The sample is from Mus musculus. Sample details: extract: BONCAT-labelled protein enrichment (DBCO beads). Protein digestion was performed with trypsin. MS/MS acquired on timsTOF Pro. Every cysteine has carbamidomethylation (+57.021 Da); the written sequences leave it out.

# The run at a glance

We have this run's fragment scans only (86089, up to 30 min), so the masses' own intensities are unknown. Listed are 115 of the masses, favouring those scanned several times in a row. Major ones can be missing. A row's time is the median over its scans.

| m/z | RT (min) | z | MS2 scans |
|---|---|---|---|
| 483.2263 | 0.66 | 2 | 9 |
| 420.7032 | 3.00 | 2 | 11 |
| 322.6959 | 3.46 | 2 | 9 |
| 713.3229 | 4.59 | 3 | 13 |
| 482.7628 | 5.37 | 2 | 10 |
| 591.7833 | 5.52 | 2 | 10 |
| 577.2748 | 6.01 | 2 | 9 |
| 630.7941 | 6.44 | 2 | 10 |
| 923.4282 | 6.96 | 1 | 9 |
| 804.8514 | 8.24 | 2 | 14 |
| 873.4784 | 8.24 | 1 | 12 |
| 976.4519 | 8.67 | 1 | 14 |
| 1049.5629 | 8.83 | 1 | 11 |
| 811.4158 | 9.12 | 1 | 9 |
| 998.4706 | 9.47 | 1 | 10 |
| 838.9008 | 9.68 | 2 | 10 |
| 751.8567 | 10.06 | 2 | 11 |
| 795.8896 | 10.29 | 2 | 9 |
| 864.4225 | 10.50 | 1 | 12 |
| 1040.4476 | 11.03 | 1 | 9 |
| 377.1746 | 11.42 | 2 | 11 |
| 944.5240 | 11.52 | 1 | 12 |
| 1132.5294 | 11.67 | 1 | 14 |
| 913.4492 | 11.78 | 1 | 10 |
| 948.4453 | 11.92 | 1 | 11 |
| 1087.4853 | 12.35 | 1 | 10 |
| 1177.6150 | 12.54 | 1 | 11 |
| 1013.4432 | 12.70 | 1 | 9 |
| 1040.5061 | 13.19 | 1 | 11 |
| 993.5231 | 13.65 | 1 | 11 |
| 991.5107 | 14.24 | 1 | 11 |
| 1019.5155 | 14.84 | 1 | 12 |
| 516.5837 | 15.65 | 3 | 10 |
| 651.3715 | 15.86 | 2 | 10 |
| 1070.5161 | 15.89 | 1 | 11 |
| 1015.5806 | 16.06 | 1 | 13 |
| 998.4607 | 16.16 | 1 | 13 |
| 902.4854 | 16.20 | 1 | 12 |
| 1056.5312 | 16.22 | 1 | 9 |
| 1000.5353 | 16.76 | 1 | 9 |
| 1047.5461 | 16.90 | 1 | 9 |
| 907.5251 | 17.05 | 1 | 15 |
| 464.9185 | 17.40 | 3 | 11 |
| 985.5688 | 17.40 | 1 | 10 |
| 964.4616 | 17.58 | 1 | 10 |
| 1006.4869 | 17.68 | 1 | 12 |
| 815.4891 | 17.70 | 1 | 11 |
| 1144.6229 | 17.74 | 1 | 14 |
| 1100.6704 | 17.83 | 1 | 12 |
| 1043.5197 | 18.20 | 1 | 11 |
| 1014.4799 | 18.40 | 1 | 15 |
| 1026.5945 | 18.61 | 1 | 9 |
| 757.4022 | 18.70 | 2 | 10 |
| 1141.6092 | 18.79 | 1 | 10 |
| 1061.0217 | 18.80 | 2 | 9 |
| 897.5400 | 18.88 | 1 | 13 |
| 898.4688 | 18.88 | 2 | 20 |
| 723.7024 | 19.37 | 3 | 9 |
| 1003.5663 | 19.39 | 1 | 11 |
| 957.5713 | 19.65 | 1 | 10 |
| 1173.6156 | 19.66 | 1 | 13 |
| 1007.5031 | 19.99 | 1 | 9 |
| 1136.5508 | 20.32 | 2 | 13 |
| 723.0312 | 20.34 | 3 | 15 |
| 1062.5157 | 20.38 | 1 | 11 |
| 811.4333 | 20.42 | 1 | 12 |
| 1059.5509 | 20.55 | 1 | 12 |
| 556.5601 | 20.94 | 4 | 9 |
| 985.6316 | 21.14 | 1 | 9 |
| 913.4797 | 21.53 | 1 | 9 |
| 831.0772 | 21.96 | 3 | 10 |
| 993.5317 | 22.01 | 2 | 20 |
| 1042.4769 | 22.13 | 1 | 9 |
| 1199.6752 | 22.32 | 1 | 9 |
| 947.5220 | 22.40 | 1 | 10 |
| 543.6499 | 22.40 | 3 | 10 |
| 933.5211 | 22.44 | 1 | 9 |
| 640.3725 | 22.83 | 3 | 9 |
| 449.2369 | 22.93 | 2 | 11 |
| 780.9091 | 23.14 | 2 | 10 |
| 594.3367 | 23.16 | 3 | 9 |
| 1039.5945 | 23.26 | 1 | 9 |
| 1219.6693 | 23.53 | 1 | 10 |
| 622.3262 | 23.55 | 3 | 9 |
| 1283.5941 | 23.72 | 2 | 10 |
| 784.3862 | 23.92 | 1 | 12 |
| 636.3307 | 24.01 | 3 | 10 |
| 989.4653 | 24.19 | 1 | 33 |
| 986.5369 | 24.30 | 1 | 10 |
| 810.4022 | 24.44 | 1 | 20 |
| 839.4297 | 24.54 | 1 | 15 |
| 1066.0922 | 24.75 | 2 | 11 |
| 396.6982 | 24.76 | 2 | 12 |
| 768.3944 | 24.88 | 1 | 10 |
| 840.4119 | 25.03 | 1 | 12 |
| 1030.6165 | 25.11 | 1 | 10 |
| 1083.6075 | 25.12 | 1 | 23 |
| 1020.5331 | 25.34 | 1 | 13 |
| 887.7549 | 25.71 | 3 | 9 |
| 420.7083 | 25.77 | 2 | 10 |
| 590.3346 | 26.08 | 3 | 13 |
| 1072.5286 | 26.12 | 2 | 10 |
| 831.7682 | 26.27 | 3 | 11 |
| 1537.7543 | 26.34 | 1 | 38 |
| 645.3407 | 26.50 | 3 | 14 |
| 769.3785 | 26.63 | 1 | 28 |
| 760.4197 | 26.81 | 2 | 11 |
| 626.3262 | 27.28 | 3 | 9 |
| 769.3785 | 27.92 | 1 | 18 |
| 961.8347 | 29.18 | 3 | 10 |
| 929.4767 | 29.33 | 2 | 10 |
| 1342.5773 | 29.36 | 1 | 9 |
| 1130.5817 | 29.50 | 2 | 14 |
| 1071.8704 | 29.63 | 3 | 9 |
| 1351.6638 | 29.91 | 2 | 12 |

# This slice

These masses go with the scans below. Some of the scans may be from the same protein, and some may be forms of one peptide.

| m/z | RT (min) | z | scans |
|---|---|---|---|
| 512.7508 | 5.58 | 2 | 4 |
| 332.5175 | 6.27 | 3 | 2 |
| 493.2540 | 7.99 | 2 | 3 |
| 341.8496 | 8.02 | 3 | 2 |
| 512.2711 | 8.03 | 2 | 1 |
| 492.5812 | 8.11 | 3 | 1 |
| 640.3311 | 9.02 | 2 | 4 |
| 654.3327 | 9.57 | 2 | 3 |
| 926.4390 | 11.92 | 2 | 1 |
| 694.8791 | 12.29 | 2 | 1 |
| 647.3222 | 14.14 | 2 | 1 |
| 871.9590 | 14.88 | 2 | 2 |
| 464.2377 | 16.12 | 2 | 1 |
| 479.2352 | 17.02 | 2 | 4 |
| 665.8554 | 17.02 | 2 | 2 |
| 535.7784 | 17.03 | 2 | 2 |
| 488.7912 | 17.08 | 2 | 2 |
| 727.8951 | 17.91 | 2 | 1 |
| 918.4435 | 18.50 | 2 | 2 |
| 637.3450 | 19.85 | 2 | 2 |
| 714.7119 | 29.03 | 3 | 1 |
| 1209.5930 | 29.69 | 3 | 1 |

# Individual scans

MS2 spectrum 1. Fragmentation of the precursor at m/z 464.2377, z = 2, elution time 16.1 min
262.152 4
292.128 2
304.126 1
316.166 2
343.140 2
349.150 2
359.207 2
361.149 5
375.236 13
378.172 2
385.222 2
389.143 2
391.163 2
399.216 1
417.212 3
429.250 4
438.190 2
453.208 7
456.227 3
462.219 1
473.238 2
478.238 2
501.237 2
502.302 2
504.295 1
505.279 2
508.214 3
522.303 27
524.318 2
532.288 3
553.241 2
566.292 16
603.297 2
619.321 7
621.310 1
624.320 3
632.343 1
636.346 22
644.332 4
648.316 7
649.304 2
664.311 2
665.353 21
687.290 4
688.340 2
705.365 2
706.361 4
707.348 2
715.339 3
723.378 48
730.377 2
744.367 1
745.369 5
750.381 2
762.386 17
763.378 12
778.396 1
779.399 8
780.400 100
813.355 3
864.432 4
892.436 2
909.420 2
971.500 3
Explained peaks: 262.152 is y2 | 375.236 is y3 | 522.303 is y4 | 636.346 is y5 | 723.378 is y6 | 780.400 is y7 | 292.128 is b3 | 553.241 is b5 | 504.295 is y4-H2O | 505.279 is y4-NH3 | 619.321 is y5-NH3 | 705.365 is y6-H2O | 762.386 is y7-H2O | 763.378 is y7-NH3 | 389.143 is b4-NH3 | 648.316 is b6-H2O | 649.304 is b6-NH3 | 349.150 is int SNF
Best hit: FGSNFLSR
Estimated confidence: firm
Next best: n/a
Protein: Arf-GAP with SH3 domain, ANK repeat and PH domain-containing protein 1 (Asap1, Q9QWY8)

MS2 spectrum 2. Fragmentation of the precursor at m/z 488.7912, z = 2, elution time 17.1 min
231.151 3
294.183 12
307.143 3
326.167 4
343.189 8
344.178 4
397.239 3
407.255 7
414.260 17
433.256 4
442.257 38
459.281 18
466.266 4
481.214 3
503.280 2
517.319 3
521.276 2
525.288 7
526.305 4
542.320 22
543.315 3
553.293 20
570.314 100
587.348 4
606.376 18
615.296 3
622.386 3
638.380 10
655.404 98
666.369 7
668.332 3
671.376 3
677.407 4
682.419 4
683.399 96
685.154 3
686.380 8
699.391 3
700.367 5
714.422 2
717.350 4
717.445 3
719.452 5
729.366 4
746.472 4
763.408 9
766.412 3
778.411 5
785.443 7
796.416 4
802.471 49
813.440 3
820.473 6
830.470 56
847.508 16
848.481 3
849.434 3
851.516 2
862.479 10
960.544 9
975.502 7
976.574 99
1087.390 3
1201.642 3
Explained peaks: 294.183 is y2 | 820.473 is y6 | 343.189 is b2 | 442.257 is b3 | 570.314 is b4 | 683.399 is b5 | 830.470 is b6 | 553.293 is b4-NH3 | 666.369 is b5-NH3 | 813.440 is b6-NH3 | 414.260 is a3 | 542.320 is a4 | 655.404 is a5 | 802.471 is a6 | 976.574 is prec
Best hit: RWVQLFK
Estimated confidence: firm
Next best: n/a
Protein: Ubiquitin-protein ligase E3C (Ube3c, Q80U95)

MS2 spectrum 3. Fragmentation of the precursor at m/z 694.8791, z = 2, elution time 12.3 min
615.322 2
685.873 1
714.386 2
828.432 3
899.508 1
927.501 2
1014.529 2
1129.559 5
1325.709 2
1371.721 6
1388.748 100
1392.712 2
Explained peaks: 615.322 is b6 | 714.386 is b7 | 828.432 is b8 | 927.501 is b9 | 1014.529 is b10 | 1129.559 is b11 | 899.508 is a9 | 685.873 is prec-H2O²⁺ | 1388.748 is prec
Best hit: RSTGVNVNVSDLK
Estimated confidence: good
Next best: n/a
Protein: Lysophospholipase D GDPD1 (Gdpd1, Q9CRY7)

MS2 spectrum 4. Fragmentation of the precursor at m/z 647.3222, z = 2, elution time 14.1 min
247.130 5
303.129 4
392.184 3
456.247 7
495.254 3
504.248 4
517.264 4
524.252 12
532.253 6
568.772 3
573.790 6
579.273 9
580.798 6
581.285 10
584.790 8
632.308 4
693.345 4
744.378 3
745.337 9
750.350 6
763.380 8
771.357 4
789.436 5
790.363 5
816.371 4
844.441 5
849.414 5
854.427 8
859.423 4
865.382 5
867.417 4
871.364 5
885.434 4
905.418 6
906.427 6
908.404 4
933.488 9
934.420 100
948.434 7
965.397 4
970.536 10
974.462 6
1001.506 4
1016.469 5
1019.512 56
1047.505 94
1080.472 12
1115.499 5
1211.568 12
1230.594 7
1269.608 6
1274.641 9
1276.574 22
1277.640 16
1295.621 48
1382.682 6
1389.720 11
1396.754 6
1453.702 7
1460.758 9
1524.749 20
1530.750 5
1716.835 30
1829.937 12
Explained peaks: 247.130 is y2 | 970.536 is y9 | 579.273 is b4 | 790.363 is b6 | 934.420 is b8 | 1047.505 is b9 | 524.252 is b9²⁺ | 580.798 is b10²⁺ | 854.427 is y8-NH3 | 906.427 is a8 | 1019.512 is a9
Best hit: YCVRPNSGIID
Estimated confidence: firm
Next best: n/a
Protein: Vesicle-associated membrane protein-associated protein A (Vapa, Q9WV55)

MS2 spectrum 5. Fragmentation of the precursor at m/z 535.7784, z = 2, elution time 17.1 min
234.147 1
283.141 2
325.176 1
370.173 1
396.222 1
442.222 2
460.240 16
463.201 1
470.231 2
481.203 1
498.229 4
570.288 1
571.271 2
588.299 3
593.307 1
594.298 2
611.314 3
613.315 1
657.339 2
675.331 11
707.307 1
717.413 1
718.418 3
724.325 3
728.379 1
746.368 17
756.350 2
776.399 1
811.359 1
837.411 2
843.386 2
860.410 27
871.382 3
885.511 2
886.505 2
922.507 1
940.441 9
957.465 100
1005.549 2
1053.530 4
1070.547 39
Explained peaks: 234.147 is y2 | 460.240 is y4 | 588.299 is y5 | 675.331 is y6 | 746.368 is y7 | 860.410 is y8 | 957.465 is y9 | 396.222 is b4 | 611.314 is b6 | 837.411 is b8 | 570.288 is y5-H2O | 571.271 is y5-NH3 | 843.386 is y8-NH3 | 940.441 is y9-NH3 | 470.231 is y9-H2O²⁺ | 593.307 is b6-H2O | 1070.547 is prec | 283.141 is int PNA | 370.173 is int PNAS | 498.229 is int PNASQ
Best hit: IPNASQPESK
Estimated confidence: firm
Next best: n/a
Protein: 14-3-3 protein zeta/delta (Ywhaz, P63101)

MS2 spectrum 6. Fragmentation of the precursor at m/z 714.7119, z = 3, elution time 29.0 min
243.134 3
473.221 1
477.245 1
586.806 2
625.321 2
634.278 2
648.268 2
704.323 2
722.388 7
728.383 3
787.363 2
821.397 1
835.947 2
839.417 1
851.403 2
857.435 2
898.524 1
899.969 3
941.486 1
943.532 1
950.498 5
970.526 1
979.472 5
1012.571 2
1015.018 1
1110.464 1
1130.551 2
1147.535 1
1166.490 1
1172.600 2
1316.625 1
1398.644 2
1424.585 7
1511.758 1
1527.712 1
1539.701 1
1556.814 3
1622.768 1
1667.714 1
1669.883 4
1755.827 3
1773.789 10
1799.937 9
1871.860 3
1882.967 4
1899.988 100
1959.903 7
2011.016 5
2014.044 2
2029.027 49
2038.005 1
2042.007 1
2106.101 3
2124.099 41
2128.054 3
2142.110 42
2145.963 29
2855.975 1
Explained peaks: 898.524 is y8 | 1012.571 is y9 | 1172.600 is y10 | 586.806 is y10²⁺ | 1556.814 is y13 | 1669.883 is y14 | 899.969 is y15²⁺ | 1899.988 is y16 | 950.498 is y16²⁺ | 2029.027 is y17 | 1015.018 is y17²⁺ | 243.134 is b2 | 473.221 is b4 | 857.435 is b7 | 970.526 is b8 | 1130.551 is b9 | 1882.967 is y16-NH3 | 941.486 is y16-H2O²⁺ | 2011.016 is y17-H2O | 839.417 is b7-H2O | 477.245 is b8-NH3²⁺ | 1622.768 is b14-H2O | 2142.110 is prec
Best hit: IETELRDICND(-18.01)VLSLLEK
Estimated confidence: tentative
Next best: IETELRDICNDVLS(-18.01)LLEK, speculative; IETELRDICNDVLSLLE(-18.01)K, speculative
Protein: 14-3-3 protein zeta/delta (Ywhaz, P63101)

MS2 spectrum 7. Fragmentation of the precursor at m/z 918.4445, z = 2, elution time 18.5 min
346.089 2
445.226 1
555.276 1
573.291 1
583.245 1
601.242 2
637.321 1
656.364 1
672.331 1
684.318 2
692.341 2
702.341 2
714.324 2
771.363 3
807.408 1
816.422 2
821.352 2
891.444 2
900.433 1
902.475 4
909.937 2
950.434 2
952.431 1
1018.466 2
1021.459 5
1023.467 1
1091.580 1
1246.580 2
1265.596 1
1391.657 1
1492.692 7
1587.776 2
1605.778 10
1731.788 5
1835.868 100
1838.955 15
Explained peaks: 692.341 is y5 | 950.434 is y7 | 1021.459 is y8 | 1391.657 is y12 | 1492.692 is y13 | 1605.778 is y14 | 445.226 is b4 | 573.291 is b6 | 702.341 is b7 | 1246.580 is y10-NH3 | 1587.776 is y14-H2O | 555.276 is b6-H2O | 684.318 is b7-H2O | 909.937 is prec-NH3²⁺ | 1835.868 is prec
Best hit: TEITGAEIAEEMEKER
Estimated confidence: firm
Next best: n/a
Protein: Arf-GAP with SH3 domain, ANK repeat and PH domain-containing protein 1 (Asap1, Q9QWY8)

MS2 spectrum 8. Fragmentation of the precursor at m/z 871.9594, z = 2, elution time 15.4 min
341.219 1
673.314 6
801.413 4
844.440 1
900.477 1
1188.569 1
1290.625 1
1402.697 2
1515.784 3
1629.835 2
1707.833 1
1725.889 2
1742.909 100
Explained peaks: 673.314 is y6 | 801.413 is y7 | 900.477 is y8 | 1188.569 is y10 | 1402.697 is y12 | 1515.784 is y13 | 1629.835 is y14 | 341.219 is b3 | 1742.909 is prec
Best hit: LNLLTCQVKPNAEDK
Estimated confidence: firm
Next best: n/a
Protein: Arf-GAP with SH3 domain, ANK repeat and PH domain-containing protein 1 (Asap1, Q9QWY8)

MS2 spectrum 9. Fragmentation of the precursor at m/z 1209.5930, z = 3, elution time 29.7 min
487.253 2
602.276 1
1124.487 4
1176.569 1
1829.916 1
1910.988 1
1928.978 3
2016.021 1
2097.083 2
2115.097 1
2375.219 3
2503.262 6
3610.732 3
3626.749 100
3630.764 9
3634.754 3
Explained peaks: 487.253 is y4 | 602.276 is y5 | 1124.487 is y9 | 1176.569 is y21²⁺ | 1829.916 is b17 | 1928.978 is b18 | 2016.021 is b19 | 2115.097 is b20 | 2375.219 is b22 | 2503.262 is b23 | 1910.988 is b18-H2O | 2097.083 is b20-H2O | 3626.749 is prec
Best hit: YCVRPNSGIIDPGSIVTVSVM(+15.99)LQPFDYDPNEK
Estimated confidence: good
Next best: n/a
Protein: Vesicle-associated membrane protein-associated protein A (Vapa, Q9WV55)

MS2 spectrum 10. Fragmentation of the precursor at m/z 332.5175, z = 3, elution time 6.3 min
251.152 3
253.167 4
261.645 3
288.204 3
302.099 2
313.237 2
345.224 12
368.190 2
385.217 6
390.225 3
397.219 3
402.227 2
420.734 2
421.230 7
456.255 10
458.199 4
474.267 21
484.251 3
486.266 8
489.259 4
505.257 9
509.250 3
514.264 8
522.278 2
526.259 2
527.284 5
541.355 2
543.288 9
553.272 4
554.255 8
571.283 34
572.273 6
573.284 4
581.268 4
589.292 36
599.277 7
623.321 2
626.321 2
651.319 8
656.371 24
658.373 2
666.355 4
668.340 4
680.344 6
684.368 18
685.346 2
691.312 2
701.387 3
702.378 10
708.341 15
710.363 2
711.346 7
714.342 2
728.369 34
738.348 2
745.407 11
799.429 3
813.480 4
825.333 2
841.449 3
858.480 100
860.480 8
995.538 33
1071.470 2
Explained peaks: 288.204 is y2 | 345.224 is y3 | 474.267 is y4 | 589.292 is y5 | 745.407 is y6 | 858.480 is y7 | 251.152 is b2 | 522.278 is b4 | 261.645 is b4²⁺ | 651.319 is b5 | 708.341 is b6 | 456.255 is y4-H2O | 571.283 is y5-H2O | 572.273 is y5-NH3 | 728.369 is y6-NH3 | 841.449 is y7-NH3 | 420.734 is y7-H2O²⁺ | 421.230 is y7-NH3²⁺ | 390.225 is b3-NH3 | 505.257 is b4-NH3 | 691.312 is b6-NH3 | 680.344 is a6 | 995.538 is prec | 302.099 is int DEG | 385.217 is int LRD | 458.199 is int RDEG | 514.264 is int LRDE
Best hit: HLRDEGLR
Estimated confidence: firm
Next best: n/a
Protein: Vesicle-associated membrane protein-associated protein A (Vapa, Q9WV55)

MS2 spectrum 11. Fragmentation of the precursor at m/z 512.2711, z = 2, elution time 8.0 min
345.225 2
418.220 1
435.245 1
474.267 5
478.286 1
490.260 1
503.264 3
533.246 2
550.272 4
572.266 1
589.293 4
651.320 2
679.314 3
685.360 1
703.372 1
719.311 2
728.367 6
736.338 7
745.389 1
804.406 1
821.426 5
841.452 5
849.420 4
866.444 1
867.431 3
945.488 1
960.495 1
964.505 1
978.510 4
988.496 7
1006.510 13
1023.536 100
Against scan 10, this peptide measures about 28.00 Da heavier. The peaks in common include scan 10's y3, y4 and y5. Shifted by that mass: that scan's b4 to 550.272, b5 to 679.314, b6 to 736.338.
Explained peaks: 345.225 is y3 | 474.267 is y4 | 589.293 is y5 | 745.389 is y6 | 435.245 is b3 | 550.272 is b4 | 679.314 is b5 | 736.338 is b6 | 849.420 is b7 | 572.266 is y5-NH3 | 728.367 is y6-NH3 | 841.452 is y7-NH3 | 418.220 is b3-NH3 | 533.246 is b4-NH3 | 719.311 is b6-NH3 | 651.320 is a5 | 821.426 is a7 | 503.264 is prec-H2O²⁺ | 1023.536 is prec
Best hit: (+27.99)-HLRDEGLR
Estimated confidence: good
Next best: n/a
Protein: Vesicle-associated membrane protein-associated protein A (Vapa, Q9WV55)

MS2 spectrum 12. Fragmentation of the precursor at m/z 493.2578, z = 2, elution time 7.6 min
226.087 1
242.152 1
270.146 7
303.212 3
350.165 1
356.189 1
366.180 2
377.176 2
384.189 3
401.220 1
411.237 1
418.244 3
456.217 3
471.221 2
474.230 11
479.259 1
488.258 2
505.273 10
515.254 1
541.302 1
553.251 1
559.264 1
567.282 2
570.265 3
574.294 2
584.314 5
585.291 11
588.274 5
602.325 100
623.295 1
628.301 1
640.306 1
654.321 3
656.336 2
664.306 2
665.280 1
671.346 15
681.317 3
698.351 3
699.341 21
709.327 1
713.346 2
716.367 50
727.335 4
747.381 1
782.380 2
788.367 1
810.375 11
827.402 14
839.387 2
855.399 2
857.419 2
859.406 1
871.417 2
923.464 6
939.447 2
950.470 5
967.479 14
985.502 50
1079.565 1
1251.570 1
Explained peaks: 303.212 is y2 | 418.244 is y3 | 505.273 is y4 | 602.325 is y5 | 716.367 is y6 | 270.146 is b2 | 384.189 is b3 | 839.387 is b7 | 401.220 is y3-NH3 | 584.314 is y5-H2O | 585.291 is y5-NH3 | 698.351 is y6-H2O | 699.341 is y6-NH3 | 827.402 is y7-NH3 | 366.180 is b3-H2O | 665.280 is b6-H2O | 242.152 is a2 | 356.189 is a3 | 985.502 is prec | 456.217 is int PSDR
Best hit: (+27.99)-LQNPSDRK
Estimated confidence: good
Next best: n/a
Protein: Vesicle-associated membrane protein-associated protein A (Vapa, Q9WV55)

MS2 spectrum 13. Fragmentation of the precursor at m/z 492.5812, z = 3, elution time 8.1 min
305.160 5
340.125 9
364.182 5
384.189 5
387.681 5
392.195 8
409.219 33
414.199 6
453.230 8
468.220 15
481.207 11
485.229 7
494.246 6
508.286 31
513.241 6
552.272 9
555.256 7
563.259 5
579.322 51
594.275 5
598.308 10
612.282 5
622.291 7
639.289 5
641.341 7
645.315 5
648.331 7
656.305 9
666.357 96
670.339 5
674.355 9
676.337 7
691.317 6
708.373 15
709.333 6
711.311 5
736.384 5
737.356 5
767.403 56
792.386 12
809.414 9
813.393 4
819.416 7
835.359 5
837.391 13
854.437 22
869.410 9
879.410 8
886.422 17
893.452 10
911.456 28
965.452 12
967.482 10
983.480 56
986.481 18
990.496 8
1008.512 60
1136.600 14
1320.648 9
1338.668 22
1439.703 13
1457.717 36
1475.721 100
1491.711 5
Explained peaks: 409.219 is y3 | 508.286 is y4 | 579.322 is y5 | 666.357 is y6 | 767.403 is y7 | 854.437 is y8 | 911.456 is y9 | 1008.512 is y10 | 1136.600 is y11 | 1338.668 is y13 | 340.125 is b3 | 468.220 is b4 | 622.291 is b6 | 709.333 is b7 | 305.160 is y2-NH3 | 392.195 is y3-NH3 | 893.452 is y9-H2O | 990.496 is y10-H2O | 1320.648 is y13-H2O | 691.317 is b7-H2O | 1475.721 is prec
Best hit: HSDKPGSTSAVSFR
Estimated confidence: firm
Next best: n/a
Protein: Vesicle-associated membrane protein-associated protein A (Vapa, Q9WV55)

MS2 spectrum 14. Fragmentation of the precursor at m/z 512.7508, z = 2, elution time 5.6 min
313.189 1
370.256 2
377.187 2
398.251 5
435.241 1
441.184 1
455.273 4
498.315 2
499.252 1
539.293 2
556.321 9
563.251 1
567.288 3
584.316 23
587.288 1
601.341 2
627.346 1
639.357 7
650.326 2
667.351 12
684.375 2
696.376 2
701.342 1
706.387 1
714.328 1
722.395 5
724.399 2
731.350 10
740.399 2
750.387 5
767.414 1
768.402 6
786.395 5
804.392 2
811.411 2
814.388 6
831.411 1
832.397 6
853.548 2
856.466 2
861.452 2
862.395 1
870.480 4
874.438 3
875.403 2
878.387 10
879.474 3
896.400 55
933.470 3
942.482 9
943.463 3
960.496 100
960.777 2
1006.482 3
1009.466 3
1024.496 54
Explained peaks: 441.184 is y3 | 398.251 is b3 | 455.273 is b4 | 584.316 is b5 | 731.350 is b6 | 878.387 is b7 | 377.187 is y3-CH4SO | 563.251 is y5-CH4SO | 804.392 is y7-CH4SO | 567.288 is b5-NH3 | 667.351 is b6-CH4SO | 714.328 is b6-NH3 | 814.388 is b7-CH4SO | 370.256 is a3 | 556.321 is a5 | 1024.496 is prec
Best hit: RLQGEM(+15.99)M(+15.99)K
Estimated confidence: good
Next best: n/a
Protein: Vesicle-associated membrane protein-associated protein A (Vapa, Q9WV55)

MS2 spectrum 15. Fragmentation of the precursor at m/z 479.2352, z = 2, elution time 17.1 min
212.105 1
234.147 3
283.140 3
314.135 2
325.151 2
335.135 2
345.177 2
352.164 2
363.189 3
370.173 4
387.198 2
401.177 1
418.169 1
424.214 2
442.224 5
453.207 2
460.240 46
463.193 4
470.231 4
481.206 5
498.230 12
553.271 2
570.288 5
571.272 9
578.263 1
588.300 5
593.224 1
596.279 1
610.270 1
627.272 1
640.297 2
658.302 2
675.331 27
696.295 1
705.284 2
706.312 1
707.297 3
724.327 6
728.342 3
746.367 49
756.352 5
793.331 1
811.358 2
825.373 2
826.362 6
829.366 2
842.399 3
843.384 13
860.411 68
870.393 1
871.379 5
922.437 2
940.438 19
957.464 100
Relative to scan 5, this peptide measures about 113.09 Da lighter. Recurring here: scan 5's y2, y4, y5, y6, y7 and y8. Shifted by that mass: that scan's b4 to 283.140 (b3 here), b6 to 498.230 (b5 here), b8 to 724.327 (b7 here).
Explained peaks: 234.147 is y2 | 363.189 is y3 | 460.240 is y4 | 588.300 is y5 | 675.331 is y6 | 746.367 is y7 | 860.411 is y8 | 212.105 is b2 | 283.140 is b3 | 370.173 is b4 | 498.230 is b5 | 724.327 is b7 | 811.358 is b8 | 345.177 is y3-H2O | 570.288 is y5-H2O | 571.272 is y5-NH3 | 658.302 is y6-NH3 | 842.399 is y8-H2O | 843.384 is y8-NH3 | 352.164 is b4-H2O | 481.206 is b5-NH3 | 578.263 is b6-NH3 | 706.312 is b7-H2O | 707.297 is b7-NH3 | 470.231 is prec-H2O²⁺ | 957.464 is prec | 314.135 is int PES | 401.177 is int NASQ
Best hit: PNASQPESK
Estimated confidence: firm
Next best: n/a
Protein: 14-3-3 protein zeta/delta (Ywhaz, P63101)

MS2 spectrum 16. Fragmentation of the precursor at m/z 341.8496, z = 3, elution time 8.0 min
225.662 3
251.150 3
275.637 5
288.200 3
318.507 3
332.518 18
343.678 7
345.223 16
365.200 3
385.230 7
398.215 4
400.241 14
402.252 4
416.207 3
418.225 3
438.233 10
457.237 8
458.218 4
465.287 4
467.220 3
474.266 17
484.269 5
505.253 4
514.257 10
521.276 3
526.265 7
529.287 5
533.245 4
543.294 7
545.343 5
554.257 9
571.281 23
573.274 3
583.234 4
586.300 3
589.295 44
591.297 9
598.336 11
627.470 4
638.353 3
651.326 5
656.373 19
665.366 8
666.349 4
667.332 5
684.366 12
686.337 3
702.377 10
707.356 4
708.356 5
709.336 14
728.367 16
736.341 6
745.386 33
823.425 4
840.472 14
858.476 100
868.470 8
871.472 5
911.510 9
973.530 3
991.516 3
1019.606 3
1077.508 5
Same neutral mass as scan 11, in a different charge state and at about the same time. Shared peaks include that scan's b6, y3, y4, y5 and y6.
Explained peaks: 288.200 is y2 | 345.223 is y3 | 474.266 is y4 | 589.295 is y5 | 745.386 is y6 | 858.476 is y7 | 275.637 is b4²⁺ | 736.341 is b6 | 457.237 is y4-NH3 | 571.281 is y5-H2O | 728.367 is y6-NH3 | 840.472 is y7-H2O | 418.225 is b3-NH3 | 533.245 is b4-NH3 | 416.207 is b7-H2O²⁺ | 251.150 is a2 | 514.257 is int LRDE
Best hit: (+27.99)-HLRDEGLR
Estimated confidence: good
Next best: n/a
Protein: Vesicle-associated membrane protein-associated protein A (Vapa, Q9WV55)

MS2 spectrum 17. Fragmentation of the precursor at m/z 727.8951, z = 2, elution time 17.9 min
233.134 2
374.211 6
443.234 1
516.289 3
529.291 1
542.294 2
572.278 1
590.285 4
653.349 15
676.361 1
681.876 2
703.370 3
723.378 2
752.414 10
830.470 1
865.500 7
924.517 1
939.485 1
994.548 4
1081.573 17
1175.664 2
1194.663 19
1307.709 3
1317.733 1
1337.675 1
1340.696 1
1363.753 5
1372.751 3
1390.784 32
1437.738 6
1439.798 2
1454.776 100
Explained peaks: 516.289 is y4 | 653.349 is y5 | 752.414 is y6 | 865.500 is y7 | 994.548 is y8 | 1081.573 is y9 | 1194.663 is y10 | 374.211 is b3 | 590.285 is b5 | 703.370 is b6 | 443.234 is b4-H2O | 572.278 is b5-H2O | 233.134 is a2 | 1454.776 is prec
Best hit: M(+15.99)IISELVHNNLR
Estimated confidence: firm
Next best: n/a
Protein: Adhesion G protein-coupled receptor L1 (Adgrl1, Q80TR1) (or a close relative)

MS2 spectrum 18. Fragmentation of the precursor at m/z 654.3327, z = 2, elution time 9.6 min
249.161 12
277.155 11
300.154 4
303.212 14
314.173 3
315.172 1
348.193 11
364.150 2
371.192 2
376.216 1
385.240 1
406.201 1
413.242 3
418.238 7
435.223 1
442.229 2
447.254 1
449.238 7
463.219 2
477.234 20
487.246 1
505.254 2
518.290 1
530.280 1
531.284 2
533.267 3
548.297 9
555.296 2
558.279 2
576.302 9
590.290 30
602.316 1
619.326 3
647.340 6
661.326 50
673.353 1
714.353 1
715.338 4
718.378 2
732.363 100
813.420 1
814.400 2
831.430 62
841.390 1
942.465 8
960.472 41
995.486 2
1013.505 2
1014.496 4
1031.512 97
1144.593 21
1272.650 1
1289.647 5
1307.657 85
Explained peaks: 418.238 is y3 | 533.267 is y4 | 590.290 is y5 | 661.326 is y6 | 732.363 is y7 | 831.430 is y8 | 960.472 is y9 | 1031.512 is y10 | 1144.593 is y11 | 277.155 is b2 | 348.193 is b3 | 477.234 is b4 | 576.302 is b5 | 647.340 is b6 | 718.378 is b7 | 714.353 is y7-H2O | 715.338 is y7-NH3 | 813.420 is y8-H2O | 814.400 is y8-NH3 | 942.465 is y9-H2O | 1013.505 is y10-H2O | 1014.496 is y10-NH3 | 249.161 is a2 | 1307.657 is prec | 314.173 is int LAE | 413.242 is int LAEV
Best hit: YLAEVAAGDDK(+27.99)K
Estimated confidence: good
Next best: n/a
Protein: 14-3-3 protein zeta/delta (Ywhaz, P63101)

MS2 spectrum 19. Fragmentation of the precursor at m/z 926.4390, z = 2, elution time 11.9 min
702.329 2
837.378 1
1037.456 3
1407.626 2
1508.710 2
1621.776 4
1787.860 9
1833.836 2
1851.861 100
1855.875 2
Compared with scan 7, this peptide measures about 15.99 Da heavier. The peaks in common include that scan's b7. Shifted by that mass: scan 7's y8 to 1037.456, y14 to 1621.776.
Explained peaks: 837.378 is y6 | 1037.456 is y8 | 1621.776 is y14 | 702.329 is b7 | 1851.861 is prec
Best hit: TEITGAEIAEEM(+15.99)EKER
Estimated confidence: good
Next best: n/a
Protein: Arf-GAP with SH3 domain, ANK repeat and PH domain-containing protein 1 (Asap1, Q9QWY8)

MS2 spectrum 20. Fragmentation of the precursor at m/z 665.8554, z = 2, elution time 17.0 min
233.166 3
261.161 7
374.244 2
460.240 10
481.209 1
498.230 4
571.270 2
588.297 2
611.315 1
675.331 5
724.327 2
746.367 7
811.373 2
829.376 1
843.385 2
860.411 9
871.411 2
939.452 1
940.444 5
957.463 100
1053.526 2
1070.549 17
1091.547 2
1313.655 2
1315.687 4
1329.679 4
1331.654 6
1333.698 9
Against scan 5, the neutral mass is about 260.15 Da heavier. The peaks in common include scan 5's y4, y5, y6, y7, y8 and y9.
Explained peaks: 460.240 is y4 | 588.297 is y5 | 675.331 is y6 | 746.367 is y7 | 860.411 is y8 | 957.463 is y9 | 1070.549 is y10 | 261.161 is b2 | 374.244 is b3 | 571.270 is y5-NH3 | 843.385 is y8-NH3 | 939.452 is y9-H2O | 940.444 is y9-NH3 | 1053.526 is y10-NH3 | 233.166 is a2 | 498.230 is int PNASQ
Best hit: FLIPNASQPESK
Estimated confidence: firm
Next best: n/a
Protein: 14-3-3 protein zeta/delta (Ywhaz, P63101)

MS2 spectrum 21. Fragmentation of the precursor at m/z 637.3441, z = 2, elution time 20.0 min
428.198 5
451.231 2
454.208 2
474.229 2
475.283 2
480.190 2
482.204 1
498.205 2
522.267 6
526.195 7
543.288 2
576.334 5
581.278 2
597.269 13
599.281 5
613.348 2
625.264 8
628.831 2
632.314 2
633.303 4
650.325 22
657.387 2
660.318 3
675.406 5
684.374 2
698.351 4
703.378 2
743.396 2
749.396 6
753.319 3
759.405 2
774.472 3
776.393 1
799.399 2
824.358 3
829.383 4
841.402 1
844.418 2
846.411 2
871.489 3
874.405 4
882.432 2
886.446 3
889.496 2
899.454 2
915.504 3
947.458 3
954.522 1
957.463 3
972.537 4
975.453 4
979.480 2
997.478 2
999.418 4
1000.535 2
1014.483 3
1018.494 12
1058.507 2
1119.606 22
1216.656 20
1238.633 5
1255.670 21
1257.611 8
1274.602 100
Explained peaks: 475.283 is y4 | 576.334 is y5 | 675.406 is y6 | 774.472 is y7 | 889.496 is y8 | 972.537 is y9 | 1119.606 is y10 | 1216.656 is y11 | 599.281 is b6 | 698.351 is b7 | 799.399 is b8 | 1014.483 is b10 | 657.387 is y6-H2O | 871.489 is y8-H2O | 954.522 is y9-H2O | 482.204 is b5-H2O | 581.278 is b6-H2O | 882.432 is b9-H2O | 628.831 is prec-NH3²⁺
Best hit: GPFT(-18.01)DVVTTNLK
Estimated confidence: fair
Next best: GPFTD(-18.01)VVTTNLK, speculative
Protein: Vesicle-associated membrane protein-associated protein A (Vapa, Q9WV55) (or a close relative)

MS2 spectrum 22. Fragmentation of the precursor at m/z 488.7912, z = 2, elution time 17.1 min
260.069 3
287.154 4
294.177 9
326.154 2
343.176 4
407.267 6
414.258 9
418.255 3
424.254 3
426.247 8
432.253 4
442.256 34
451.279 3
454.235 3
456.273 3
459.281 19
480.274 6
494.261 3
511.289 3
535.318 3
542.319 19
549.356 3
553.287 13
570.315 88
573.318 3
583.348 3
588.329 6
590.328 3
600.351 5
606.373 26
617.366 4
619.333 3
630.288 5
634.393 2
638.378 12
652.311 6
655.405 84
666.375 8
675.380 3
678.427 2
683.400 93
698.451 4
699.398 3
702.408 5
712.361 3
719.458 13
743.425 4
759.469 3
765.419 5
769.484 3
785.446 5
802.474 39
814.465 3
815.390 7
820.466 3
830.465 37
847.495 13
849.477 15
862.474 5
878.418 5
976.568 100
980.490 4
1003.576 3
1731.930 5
The same precursor as scan 2 and at about the same time. Shared peaks include scan 2's b3, b4, b5, b6, y2 and y6.
Explained peaks: 294.177 is y2 | 407.267 is y3 | 535.318 is y4 | 634.393 is y5 | 820.466 is y6 | 442.256 is b3 | 570.315 is b4 | 683.400 is b5 | 830.465 is b6 | 617.366 is y5-NH3 | 553.287 is b4-NH3 | 666.375 is b5-NH3 | 414.258 is a3 | 542.319 is a4 | 655.405 is a5 | 802.474 is a6 | 480.274 is prec-NH3²⁺ | 976.568 is prec
Best hit: RWVQLFK
Estimated confidence: firm
Next best: n/a
Protein: Ubiquitin-protein ligase E3C (Ube3c, Q80U95)

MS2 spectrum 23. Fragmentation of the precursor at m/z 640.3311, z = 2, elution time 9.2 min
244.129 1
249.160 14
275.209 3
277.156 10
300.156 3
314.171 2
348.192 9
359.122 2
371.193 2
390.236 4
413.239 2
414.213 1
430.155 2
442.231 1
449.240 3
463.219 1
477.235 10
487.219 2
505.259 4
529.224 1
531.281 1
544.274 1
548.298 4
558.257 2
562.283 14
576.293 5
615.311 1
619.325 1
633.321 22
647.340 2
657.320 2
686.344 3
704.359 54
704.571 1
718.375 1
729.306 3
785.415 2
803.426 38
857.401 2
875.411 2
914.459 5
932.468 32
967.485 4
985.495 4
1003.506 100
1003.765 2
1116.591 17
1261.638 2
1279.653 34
Compared with scan 18, the neutral mass is about 28.00 Da lighter. Shared peaks include scan 18's b2, b3, b4, b6 and b7. Shifted by that mass: that scan's y3 to 390.236, y4 to 505.259, y5 to 562.283, y6 to 633.321, y7 to 704.359.
Explained peaks: 275.209 is y2 | 390.236 is y3 | 505.259 is y4 | 562.283 is y5 | 633.321 is y6 | 704.359 is y7 | 803.426 is y8 | 932.468 is y9 | 1003.506 is y10 | 1116.591 is y11 | 277.156 is b2 | 348.192 is b3 | 477.235 is b4 | 647.340 is b6 | 718.375 is b7 | 544.274 is y5-H2O | 615.311 is y6-H2O | 686.344 is y7-H2O | 785.415 is y8-H2O | 914.459 is y9-H2O | 985.495 is y10-H2O | 249.160 is a2 | 449.240 is a4 | 1279.653 is prec | 244.129 is int DK | 300.156 is int AEV | 314.171 is int LAE | 359.122 is int AGDD | 371.193 is int AEVA | 413.239 is int LAEV
Best hit: YLAEVAAGDDKK
Estimated confidence: firm
Next best: n/a
Protein: 14-3-3 protein zeta/delta (Ywhaz, P63101)

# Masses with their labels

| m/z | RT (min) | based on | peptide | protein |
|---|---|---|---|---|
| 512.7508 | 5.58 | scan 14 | RLQGEM(+15.99)M(+15.99)K | Vapa |
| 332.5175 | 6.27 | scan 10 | HLRDEGLR | Vapa |
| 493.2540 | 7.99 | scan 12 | (+27.99)-LQNPSDRK | Vapa |
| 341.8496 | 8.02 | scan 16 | (+27.99)-HLRDEGLR | Vapa |
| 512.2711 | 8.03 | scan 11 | (+27.99)-HLRDEGLR | Vapa |
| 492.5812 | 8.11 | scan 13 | HSDKPGSTSAVSFR | Vapa |
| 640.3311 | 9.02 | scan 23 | YLAEVAAGDDKK | Ywhaz |
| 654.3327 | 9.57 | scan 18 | YLAEVAAGDDK(+27.99)K | Ywhaz |
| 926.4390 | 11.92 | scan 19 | TEITGAEIAEEM(+15.99)EKER | Asap1 |
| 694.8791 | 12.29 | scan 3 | RSTGVNVNVSDLK | Gdpd1 |
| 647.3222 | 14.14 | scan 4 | YCVRPNSGIID | Vapa |
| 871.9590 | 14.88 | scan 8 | LNLLTCQVKPNAEDK | Asap1 |
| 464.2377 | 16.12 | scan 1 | FGSNFLSR | Asap1 |
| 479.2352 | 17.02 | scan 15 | PNASQPESK | Ywhaz |
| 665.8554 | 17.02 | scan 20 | FLIPNASQPESK | Ywhaz |
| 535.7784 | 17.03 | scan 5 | IPNASQPESK | Ywhaz |
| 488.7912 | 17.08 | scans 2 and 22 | RWVQLFK | Ube3c |
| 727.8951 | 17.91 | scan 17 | M(+15.99)IISELVHNNLR | Adgrl1 (or a close relative) |
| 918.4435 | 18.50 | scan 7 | TEITGAEIAEEMEKER | Asap1 |
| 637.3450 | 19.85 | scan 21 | GPFT(-18.01)DVVTTNLK (site uncertain) | Vapa (or a close relative) |
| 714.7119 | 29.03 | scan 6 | IETELRDICND(-18.01)VLSLLEK (site uncertain) | Ywhaz |
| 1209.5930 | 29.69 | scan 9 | YCVRPNSGIIDPGSIVTVSVM(+15.99)LQPFDYDPNEK | Vapa |

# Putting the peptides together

- Scans 1, 7, 8 and 19: 3 peptides of Arf-GAP with SH3 domain, ANK repeat and PH domain-containing protein 1 (Asap1, Q9QWY8). These scans cover residues 102-109, 196-211 and 383-397 of its 1147 residues.
- Scans 4, 9, 10, 11, 12, 13, 14, 16 and 21: 7 peptides of Vesicle-associated membrane protein-associated protein A (Vapa, Q9WV55). These scans cover residues 27-46, 59-90, 181-188, 195-202 and 208-221 of its 249 residues. 1 of the peptides could also come from a close relative.
- Scans 5, 6, 15, 18, 20 and 23: 5 peptides of 14-3-3 protein zeta/delta (Ywhaz, P63101). These scans cover residues 86-115 and 128-139 of its 245 residues.